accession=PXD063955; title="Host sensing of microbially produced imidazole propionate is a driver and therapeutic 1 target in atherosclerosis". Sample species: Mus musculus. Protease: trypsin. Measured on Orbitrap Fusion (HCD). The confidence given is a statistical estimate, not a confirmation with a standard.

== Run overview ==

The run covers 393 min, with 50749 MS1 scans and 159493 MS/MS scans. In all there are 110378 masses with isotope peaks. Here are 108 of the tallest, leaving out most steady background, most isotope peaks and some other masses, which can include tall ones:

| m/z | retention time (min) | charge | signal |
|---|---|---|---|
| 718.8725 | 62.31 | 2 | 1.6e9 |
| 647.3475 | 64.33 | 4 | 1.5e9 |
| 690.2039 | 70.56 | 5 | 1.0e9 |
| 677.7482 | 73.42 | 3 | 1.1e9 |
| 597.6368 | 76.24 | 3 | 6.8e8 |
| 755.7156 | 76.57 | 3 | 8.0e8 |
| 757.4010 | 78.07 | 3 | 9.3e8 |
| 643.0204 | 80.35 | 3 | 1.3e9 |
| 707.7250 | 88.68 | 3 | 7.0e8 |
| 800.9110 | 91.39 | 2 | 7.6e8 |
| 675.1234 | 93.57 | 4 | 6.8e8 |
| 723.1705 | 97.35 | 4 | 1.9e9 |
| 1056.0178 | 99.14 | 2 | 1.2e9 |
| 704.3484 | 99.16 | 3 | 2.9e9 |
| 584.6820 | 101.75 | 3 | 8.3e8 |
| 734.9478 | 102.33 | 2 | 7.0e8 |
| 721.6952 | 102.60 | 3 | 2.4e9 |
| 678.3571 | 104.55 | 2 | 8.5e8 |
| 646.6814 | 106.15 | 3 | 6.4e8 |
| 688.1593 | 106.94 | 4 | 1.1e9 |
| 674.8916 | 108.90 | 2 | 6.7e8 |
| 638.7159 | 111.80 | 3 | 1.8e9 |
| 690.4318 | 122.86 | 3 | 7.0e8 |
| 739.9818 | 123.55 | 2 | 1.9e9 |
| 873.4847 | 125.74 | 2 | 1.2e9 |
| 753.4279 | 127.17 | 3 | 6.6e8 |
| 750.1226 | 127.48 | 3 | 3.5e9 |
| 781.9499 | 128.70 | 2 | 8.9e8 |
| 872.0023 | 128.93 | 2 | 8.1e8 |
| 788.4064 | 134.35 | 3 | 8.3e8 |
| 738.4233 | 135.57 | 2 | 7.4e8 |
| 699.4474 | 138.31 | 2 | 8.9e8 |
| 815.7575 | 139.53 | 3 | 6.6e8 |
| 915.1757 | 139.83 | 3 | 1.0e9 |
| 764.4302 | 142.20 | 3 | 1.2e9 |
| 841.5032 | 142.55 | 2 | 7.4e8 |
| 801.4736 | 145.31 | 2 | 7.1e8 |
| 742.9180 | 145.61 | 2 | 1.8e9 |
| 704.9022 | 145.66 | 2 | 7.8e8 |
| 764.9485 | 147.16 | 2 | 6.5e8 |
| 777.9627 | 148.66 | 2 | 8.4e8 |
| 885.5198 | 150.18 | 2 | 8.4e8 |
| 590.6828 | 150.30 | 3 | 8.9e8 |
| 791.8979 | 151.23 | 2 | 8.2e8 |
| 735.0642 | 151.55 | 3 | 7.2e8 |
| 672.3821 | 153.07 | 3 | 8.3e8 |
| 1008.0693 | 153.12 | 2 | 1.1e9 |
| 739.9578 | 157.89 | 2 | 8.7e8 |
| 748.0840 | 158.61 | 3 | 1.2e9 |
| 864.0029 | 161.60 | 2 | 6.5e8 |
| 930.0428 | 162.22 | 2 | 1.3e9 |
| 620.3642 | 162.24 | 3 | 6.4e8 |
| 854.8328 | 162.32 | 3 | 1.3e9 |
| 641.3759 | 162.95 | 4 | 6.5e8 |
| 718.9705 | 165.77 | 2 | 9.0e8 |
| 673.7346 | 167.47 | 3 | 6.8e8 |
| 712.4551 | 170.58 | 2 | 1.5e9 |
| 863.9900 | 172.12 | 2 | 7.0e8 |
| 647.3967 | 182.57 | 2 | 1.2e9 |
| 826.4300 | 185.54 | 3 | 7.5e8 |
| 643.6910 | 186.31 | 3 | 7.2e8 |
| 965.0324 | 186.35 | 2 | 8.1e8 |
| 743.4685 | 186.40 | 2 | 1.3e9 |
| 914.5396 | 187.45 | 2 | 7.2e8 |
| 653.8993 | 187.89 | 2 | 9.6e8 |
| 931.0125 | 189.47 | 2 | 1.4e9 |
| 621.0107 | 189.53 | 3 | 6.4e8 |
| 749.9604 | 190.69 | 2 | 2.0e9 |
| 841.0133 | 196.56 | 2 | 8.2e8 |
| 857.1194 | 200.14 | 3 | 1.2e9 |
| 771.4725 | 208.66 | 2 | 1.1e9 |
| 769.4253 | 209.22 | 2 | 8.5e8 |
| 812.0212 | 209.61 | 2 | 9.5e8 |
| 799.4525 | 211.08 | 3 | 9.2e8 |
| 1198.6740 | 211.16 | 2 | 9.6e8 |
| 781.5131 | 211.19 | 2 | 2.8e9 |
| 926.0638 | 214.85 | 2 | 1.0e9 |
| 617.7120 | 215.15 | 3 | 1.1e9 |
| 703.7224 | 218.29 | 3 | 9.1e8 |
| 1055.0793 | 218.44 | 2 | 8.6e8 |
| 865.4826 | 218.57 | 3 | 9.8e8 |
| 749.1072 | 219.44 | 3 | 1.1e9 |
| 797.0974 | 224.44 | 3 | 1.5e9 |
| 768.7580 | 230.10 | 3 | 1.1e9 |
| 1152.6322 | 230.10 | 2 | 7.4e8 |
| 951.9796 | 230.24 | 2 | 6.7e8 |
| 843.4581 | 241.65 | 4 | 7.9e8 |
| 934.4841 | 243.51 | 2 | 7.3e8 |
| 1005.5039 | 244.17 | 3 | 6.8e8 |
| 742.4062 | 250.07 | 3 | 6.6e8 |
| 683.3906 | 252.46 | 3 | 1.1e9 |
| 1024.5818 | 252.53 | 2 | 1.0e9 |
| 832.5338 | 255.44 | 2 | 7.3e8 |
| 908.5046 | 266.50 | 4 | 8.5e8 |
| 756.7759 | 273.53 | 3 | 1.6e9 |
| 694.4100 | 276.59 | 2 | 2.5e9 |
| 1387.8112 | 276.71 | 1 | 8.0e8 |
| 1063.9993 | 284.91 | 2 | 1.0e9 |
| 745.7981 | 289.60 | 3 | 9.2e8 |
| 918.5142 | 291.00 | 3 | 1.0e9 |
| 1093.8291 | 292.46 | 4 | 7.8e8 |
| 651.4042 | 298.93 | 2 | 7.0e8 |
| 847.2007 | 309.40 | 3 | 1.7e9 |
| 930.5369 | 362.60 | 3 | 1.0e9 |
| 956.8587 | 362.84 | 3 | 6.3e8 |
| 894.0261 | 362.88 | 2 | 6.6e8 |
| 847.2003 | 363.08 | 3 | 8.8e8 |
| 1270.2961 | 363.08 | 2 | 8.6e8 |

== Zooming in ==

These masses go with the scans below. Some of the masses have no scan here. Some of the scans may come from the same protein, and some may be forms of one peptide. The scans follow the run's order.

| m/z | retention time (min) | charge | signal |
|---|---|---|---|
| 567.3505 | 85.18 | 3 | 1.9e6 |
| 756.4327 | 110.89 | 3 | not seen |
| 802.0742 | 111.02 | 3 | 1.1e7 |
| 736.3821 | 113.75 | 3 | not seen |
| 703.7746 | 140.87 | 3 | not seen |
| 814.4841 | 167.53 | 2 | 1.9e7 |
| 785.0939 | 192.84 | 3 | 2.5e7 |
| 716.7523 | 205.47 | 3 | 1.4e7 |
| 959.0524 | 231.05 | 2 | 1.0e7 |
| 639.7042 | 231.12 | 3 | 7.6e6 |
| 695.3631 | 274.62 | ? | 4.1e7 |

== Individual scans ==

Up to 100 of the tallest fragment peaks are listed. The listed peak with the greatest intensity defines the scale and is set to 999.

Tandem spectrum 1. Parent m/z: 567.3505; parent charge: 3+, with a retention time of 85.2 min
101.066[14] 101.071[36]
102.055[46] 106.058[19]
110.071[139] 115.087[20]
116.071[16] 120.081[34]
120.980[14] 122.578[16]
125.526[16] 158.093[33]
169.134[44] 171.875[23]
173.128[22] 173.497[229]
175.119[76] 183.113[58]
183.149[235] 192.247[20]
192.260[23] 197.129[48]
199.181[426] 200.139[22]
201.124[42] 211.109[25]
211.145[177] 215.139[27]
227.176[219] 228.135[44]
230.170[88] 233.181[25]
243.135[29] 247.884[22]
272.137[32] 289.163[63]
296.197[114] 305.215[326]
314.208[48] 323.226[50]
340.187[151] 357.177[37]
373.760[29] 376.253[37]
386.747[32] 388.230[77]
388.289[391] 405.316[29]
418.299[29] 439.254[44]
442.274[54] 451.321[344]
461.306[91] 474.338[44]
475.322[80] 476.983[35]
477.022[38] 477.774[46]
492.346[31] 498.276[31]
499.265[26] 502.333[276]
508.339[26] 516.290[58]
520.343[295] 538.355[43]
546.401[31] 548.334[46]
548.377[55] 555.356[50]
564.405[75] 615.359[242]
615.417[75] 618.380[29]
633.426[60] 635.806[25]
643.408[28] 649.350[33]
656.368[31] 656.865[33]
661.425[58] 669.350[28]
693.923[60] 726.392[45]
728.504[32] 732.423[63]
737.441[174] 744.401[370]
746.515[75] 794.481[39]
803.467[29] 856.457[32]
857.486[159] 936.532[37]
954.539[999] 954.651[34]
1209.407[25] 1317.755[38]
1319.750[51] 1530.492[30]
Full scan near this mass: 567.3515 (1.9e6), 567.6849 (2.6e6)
Peaks accounted for: 175.12 is y1, 289.16 is y3, 388.23 is y4, 516.29 is y5, 615.36 is y6, 744.40 is y7, 857.49 is y8, 954.54 is y9, 477.77 is y9++, 693.92 is y10++, 737.44 is y11++, 227.18 is b2, 314.21 is b3, 746.52 is b4, 373.76 is b4++, 158.09 is y1-NH3, 272.14 is y3-NH3, 499.27 is y5-NH3, 726.39 is y7-H2O, 936.53 is y9-H2O, 296.20 is b3-H2O, 728.50 is b4-H2O, 199.18 is a2, 173.13 is internal LS-CO, 183.11 is internal LS-H2O, 183.15 is internal PI-CO, 200.14 is internal VQ-CO, 201.12 is internal LS, 211.15 is internal PI, 215.14 is internal IE-CO, 228.14 is internal VQ, 243.14 is internal IE, 340.19 is internal PIE, 357.18 is internal EVQ, 439.25 is internal PIEV, 492.35 is internal SK(tmtpro)-CO, 502.33 is internal SK(tmtpro)-H2O, 520.34 is internal SK(tmtpro), 615.42 is internal LSK(tmtpro)-H2O, 633.43 is internal LSK(tmtpro), 101.07 is imm. Q, 102.06 is imm. E, 305.22 is tag ion
First choice: ILSK(tmtpro)PIEVQVGGR, probability 0.99

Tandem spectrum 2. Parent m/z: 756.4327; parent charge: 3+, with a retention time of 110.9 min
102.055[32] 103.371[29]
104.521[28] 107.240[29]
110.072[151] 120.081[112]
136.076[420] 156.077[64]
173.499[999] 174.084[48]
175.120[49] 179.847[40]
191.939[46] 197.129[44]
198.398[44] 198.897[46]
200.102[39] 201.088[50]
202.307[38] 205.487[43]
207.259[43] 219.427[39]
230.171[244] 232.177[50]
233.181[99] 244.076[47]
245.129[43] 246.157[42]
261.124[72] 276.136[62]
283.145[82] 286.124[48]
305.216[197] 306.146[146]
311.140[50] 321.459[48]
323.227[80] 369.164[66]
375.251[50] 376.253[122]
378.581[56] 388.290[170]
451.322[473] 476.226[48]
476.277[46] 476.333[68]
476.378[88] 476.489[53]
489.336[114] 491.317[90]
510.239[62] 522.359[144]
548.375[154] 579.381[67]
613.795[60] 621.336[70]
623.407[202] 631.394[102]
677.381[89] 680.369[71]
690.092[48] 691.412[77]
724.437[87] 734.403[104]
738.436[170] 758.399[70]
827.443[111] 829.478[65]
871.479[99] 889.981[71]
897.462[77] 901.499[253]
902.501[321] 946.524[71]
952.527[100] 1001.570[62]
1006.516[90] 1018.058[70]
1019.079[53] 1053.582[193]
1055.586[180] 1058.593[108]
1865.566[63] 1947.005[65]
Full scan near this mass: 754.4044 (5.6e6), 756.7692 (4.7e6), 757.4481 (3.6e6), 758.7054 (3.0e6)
Peaks accounted for: 451.32 is y1, 579.38 is y2, 829.48 is y4, 631.39 is y5++, 889.98 is y10++, 946.52 is y11++, 376.25 is b1, 489.34 is b2, 691.41 is b4, 1006.52 is b7, 102.06 is imm. E, 136.08 is imm. Y, 305.22 is tag ion
First choice: (tmtpro)-ALMAAEDK(tmtpro)YSQK(tmtpro), probability 0.99

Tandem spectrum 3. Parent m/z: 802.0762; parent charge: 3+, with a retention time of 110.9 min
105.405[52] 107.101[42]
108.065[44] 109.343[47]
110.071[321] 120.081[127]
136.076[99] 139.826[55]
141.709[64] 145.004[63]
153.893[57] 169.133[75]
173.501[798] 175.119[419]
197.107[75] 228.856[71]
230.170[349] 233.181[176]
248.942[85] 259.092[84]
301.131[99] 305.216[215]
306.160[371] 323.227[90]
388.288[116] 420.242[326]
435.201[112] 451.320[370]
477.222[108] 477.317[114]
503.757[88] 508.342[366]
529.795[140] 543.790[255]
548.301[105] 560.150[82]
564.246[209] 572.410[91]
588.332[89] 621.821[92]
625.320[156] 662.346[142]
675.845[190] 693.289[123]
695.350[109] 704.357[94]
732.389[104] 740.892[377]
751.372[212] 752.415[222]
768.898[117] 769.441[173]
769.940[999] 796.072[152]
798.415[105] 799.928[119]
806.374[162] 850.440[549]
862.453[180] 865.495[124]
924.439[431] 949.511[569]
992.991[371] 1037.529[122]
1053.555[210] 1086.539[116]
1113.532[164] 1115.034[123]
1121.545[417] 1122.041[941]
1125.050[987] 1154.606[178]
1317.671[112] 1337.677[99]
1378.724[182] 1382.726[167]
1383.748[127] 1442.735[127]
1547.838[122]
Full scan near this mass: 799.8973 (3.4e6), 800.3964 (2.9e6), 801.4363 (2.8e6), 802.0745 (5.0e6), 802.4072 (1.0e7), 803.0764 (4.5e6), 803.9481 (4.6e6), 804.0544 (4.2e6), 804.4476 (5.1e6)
Peaks accounted for: 175.12 is y1, 306.16 is y2, 435.20 is y3, 564.25 is y4, 693.29 is y5, 806.37 is y6, 740.89 is y9++, 992.99 is y14++, 420.24 is b1, 548.30 is b3, 662.35 is b4, 924.44 is b6, 799.93 is b9++, 796.07 is parent-H2O+++, 120.08 is imm. F, 305.22 is tag ion
First choice: (tmtpro)-DAGNFDQNK(tmtpro)LEEEMR, probability 0.99
Likely also present: (tmtpro)-GQTC(cam)VVHYTGMLEDGK(tmtpro) (3+, m/z 801.75): 451.32 is y1, 508.34 is y2, 751.37 is b4, 752.42 is y4, 850.44 is b5, 865.50 is y5, 949.51 is b6, 1053.56 is y7, 1154.61 is y8, 1317.67 is y9

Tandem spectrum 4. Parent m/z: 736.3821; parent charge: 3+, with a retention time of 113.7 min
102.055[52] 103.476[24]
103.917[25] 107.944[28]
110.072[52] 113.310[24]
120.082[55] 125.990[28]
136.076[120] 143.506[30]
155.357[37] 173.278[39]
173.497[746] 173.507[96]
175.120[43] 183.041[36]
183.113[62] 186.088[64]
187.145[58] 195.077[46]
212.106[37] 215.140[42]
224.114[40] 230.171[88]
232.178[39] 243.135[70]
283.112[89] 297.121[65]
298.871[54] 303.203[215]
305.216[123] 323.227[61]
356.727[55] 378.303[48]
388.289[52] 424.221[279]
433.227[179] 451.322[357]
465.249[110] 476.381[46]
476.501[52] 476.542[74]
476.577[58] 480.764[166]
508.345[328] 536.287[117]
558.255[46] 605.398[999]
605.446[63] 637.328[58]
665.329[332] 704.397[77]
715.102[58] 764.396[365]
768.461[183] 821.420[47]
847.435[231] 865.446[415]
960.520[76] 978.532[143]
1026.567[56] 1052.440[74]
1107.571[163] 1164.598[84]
Peaks accounted for: 451.32 is y1, 508.35 is y2, 605.40 is y3, 303.20 is y3++, 768.46 is y4, 465.25 is b1, 536.29 is b2, 665.33 is b3, 764.40 is b4, 865.45 is b5, 978.53 is b6, 1107.57 is b7, 1164.60 is b8, 847.44 is b5-H2O, 960.52 is b6-H2O, 637.33 is a3, 186.09 is internal GQ, 187.15 is internal TL-CO, 215.14 is internal TL, 243.14 is internal LE, 102.06 is imm. E, 136.08 is imm. Y, 305.22 is tag ion
First choice: (tmtpro)-C(cam)AEVTLEGQM(ox)YPGK(tmtpro), probability 0.99

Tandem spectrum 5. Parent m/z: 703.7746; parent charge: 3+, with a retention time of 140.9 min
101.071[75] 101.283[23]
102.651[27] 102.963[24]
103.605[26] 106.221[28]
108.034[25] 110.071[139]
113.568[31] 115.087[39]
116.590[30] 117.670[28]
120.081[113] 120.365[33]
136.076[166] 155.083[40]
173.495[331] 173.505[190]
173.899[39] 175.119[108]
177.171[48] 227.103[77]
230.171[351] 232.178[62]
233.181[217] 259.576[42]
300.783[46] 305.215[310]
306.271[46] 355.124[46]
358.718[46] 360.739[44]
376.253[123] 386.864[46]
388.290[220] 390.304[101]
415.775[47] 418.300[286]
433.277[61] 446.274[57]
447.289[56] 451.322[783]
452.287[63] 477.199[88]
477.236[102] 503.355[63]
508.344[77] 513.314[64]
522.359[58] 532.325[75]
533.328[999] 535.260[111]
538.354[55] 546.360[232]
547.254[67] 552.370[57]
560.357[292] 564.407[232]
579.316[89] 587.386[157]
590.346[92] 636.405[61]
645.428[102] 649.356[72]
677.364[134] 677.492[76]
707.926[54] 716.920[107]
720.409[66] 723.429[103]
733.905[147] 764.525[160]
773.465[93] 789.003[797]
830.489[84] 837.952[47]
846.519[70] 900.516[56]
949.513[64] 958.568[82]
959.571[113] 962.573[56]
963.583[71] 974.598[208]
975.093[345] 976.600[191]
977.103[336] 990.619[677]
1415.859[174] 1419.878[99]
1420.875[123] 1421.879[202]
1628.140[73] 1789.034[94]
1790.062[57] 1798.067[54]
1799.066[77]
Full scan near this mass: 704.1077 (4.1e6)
Peaks accounted for: 451.32 is y1, 564.41 is y2, 677.49 is y3, 764.53 is y4, 447.29 is y5++, 990.62 is y6, 789.00 is y9++, 846.52 is y10++, 418.30 is b1, 533.33 is b2, 560.36 is b5++, 716.92 is b8++, 773.47 is b9++, 390.30 is a1, 587.39 is internal PGK(tmtpro), 900.52 is internal PGK(tmtpro)PES, 305.22 is tag ion
First choice: (tmtpro)-LDPGK(tmtpro)PESILK(tmtpro), probability 0.99

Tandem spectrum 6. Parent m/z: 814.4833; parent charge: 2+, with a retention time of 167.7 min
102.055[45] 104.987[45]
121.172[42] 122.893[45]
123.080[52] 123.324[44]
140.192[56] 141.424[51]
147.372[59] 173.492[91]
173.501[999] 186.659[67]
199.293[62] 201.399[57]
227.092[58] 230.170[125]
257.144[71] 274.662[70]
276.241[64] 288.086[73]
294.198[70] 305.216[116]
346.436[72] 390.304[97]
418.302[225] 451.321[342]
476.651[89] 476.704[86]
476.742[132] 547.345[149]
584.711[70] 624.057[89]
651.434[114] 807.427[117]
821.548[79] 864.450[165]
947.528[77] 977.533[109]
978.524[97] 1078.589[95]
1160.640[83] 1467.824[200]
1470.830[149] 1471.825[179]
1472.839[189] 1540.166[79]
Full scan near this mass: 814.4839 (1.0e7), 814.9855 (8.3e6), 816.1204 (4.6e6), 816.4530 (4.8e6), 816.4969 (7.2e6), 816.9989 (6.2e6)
Peaks accounted for: 451.32 is y1, 651.43 is y3, 821.55 is y5, 418.30 is b1, 547.35 is b2, 807.43 is b4, 864.45 is b5, 977.53 is b6, 1078.59 is b7, 390.30 is a1, 102.06 is imm. E, 305.22 is tag ion
First choice: (tmtpro)-LEMEGITVK(tmtpro), probability 0.99

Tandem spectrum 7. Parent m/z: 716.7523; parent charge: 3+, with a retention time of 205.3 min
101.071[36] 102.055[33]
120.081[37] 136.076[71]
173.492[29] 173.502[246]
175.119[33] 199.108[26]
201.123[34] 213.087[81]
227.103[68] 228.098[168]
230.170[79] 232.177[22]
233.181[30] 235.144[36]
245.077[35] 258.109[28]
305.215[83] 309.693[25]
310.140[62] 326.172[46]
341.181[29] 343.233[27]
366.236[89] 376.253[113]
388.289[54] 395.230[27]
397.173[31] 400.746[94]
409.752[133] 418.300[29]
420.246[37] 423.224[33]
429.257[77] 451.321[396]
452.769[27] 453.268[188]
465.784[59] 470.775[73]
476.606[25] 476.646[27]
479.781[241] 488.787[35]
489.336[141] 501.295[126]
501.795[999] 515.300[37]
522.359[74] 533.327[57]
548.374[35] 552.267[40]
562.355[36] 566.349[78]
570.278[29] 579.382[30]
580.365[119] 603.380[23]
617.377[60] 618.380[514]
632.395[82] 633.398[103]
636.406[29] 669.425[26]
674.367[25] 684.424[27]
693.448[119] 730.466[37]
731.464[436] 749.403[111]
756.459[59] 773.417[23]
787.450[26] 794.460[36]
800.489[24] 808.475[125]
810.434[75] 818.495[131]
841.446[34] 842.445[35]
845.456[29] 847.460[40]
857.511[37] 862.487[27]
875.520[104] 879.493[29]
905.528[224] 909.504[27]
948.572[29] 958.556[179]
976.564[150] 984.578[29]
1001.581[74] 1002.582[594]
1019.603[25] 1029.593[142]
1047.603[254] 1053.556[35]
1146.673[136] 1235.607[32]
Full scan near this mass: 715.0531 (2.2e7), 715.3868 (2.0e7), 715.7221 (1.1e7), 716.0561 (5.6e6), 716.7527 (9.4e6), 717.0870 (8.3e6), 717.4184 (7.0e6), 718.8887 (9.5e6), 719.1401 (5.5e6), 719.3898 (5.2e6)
Peaks accounted for: 451.32 is y1, 580.37 is y2, 693.45 is y3, 808.48 is y4, 905.53 is y5, 453.27 is y5++, 1002.58 is y6, 501.80 is y6++, 376.25 is b1, 489.34 is b2, 618.38 is b3, 731.46 is b4, 818.50 is b5, 875.52 is b6, 976.56 is b7, 1047.60 is b8, 1146.67 is b9, 562.36 is y2-H2O, 984.58 is y6-H2O, 800.49 is b5-H2O, 857.51 is b6-H2O, 958.56 is b7-H2O, 1029.59 is b8-H2O, 948.57 is a7, 1019.60 is a8, 201.12 is internal LS, 213.09 is internal PD, 310.14 is internal PPD, 326.17 is internal PDL, 423.22 is internal PPDL, 552.27 is internal PPDLE, 102.06 is imm. E, 305.22 is tag ion
First choice: (tmtpro)-ALELSGTAVPPDLEK(tmtpro), probability 0.99

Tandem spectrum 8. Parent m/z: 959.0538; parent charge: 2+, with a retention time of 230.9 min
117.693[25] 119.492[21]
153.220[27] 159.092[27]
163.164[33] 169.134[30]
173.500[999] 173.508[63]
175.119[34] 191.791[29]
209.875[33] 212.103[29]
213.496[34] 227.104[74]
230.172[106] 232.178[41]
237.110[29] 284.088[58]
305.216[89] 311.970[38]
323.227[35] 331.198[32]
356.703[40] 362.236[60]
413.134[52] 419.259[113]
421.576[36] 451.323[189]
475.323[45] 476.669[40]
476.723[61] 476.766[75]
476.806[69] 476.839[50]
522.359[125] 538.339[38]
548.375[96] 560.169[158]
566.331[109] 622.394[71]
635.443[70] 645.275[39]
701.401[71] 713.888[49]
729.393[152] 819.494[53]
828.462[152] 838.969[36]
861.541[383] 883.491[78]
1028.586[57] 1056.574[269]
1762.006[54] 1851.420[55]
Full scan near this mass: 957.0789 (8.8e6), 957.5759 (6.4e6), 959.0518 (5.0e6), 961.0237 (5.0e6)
Peaks accounted for: 451.32 is y1, 522.36 is y2, 635.44 is y3, 861.54 is y5, 419.26 is b1, 566.33 is b2, 729.39 is b3, 828.46 is b4, 1056.57 is b6, 701.40 is a3, 305.22 is tag ion
First choice: (tmtpro)-NFYVEVPELAK(tmtpro), probability 0.99

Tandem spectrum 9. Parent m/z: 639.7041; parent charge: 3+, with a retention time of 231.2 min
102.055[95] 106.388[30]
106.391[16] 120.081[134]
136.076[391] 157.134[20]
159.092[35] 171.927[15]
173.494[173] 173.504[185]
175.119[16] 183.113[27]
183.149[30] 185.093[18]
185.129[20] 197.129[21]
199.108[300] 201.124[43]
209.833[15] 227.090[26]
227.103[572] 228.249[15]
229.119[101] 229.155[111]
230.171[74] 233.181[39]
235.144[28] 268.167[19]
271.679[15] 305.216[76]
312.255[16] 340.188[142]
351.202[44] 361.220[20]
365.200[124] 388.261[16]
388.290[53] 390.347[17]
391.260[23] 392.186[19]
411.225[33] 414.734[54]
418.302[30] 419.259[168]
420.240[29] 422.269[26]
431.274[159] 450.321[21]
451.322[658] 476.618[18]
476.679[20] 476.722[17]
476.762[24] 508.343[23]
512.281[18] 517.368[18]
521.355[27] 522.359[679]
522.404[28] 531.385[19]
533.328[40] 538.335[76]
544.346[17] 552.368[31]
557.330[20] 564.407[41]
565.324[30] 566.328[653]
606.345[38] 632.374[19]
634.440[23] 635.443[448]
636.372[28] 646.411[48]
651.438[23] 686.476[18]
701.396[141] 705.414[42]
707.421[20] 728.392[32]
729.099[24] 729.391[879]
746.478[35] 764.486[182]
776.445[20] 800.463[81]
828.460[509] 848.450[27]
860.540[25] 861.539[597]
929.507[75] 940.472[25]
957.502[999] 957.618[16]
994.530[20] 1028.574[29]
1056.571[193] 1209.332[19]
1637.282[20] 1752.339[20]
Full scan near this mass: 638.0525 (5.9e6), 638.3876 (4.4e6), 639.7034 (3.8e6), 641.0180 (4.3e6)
Same neutral mass as scan 8, in a different charge state and at about the same time. Recurring here: that scan's b2, b3, b4, b6, y1, y2, y3 and y5.
Peaks accounted for: 451.32 is y1, 522.36 is y2, 635.44 is y3, 764.49 is y4, 861.54 is y5, 431.27 is y5++, 419.26 is b1, 566.33 is b2, 729.39 is b3, 828.46 is b4, 957.50 is b5, 1056.57 is b6, 746.48 is y4-H2O, 422.27 is y5-H2O++, 940.47 is b5-NH3, 391.26 is a1, 538.34 is a2, 701.40 is a3, 800.46 is a4, 929.51 is a5, 1028.57 is a6, 157.13 is internal LA-CO, 185.13 is internal LA, 197.13 is internal VP, 199.11 is internal PE-CO, 201.12 is internal VE-CO, 227.10 is internal PE, 229.12 is internal VE, 340.19 is internal PEL, 411.23 is internal PELA, 102.06 is imm. E, 120.08 is imm. F, 136.08 is imm. Y, 305.22 is tag ion
First choice: (tmtpro)-NFYVEVPELAK(tmtpro), probability 0.99

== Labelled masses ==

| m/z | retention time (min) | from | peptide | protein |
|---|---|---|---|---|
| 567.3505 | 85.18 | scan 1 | ILSK(tmtpro)PIEVQVGGR | Ddx46 |
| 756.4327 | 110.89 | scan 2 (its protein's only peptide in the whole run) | (tmtpro)-ALMAAEDK(tmtpro)YSQK(tmtpro) | Tpm1 (rests on one peptide) |
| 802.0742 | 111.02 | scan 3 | (tmtpro)-DAGNFDQNK(tmtpro)LEEEMR | Ddx46 |
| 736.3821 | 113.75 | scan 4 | (tmtpro)-C(cam)AEVTLEGQM(ox)YPGK(tmtpro) | Mesd |
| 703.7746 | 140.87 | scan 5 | (tmtpro)-LDPGK(tmtpro)PESILK(tmtpro) | Mesd |
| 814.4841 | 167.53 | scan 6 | (tmtpro)-LEMEGITVK(tmtpro) | Ddx46 |
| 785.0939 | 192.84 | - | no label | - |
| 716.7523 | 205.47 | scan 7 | (tmtpro)-ALELSGTAVPPDLEK(tmtpro) | Ddx46 |
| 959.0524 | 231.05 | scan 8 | (tmtpro)-NFYVEVPELAK(tmtpro) | Ddx46 |
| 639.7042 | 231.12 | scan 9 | (tmtpro)-NFYVEVPELAK(tmtpro) | Ddx46 |
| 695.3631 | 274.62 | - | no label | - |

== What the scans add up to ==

- Scans 1, 3, 6, 7, 8 and 9: 5 peptides of Probable ATP-dependent RNA helicase DDX46 (Ddx46, Q569Z5). These scans cover residues 147-161, 334-344, 355-363, 574-586 and 737-751 of its 1032 residues.
- Scans 4 and 5: 2 peptides of LRP chaperone MESD (Mesd, Q9ERE7). These scans cover residues 87-97 and 171-184 of its 224 residues.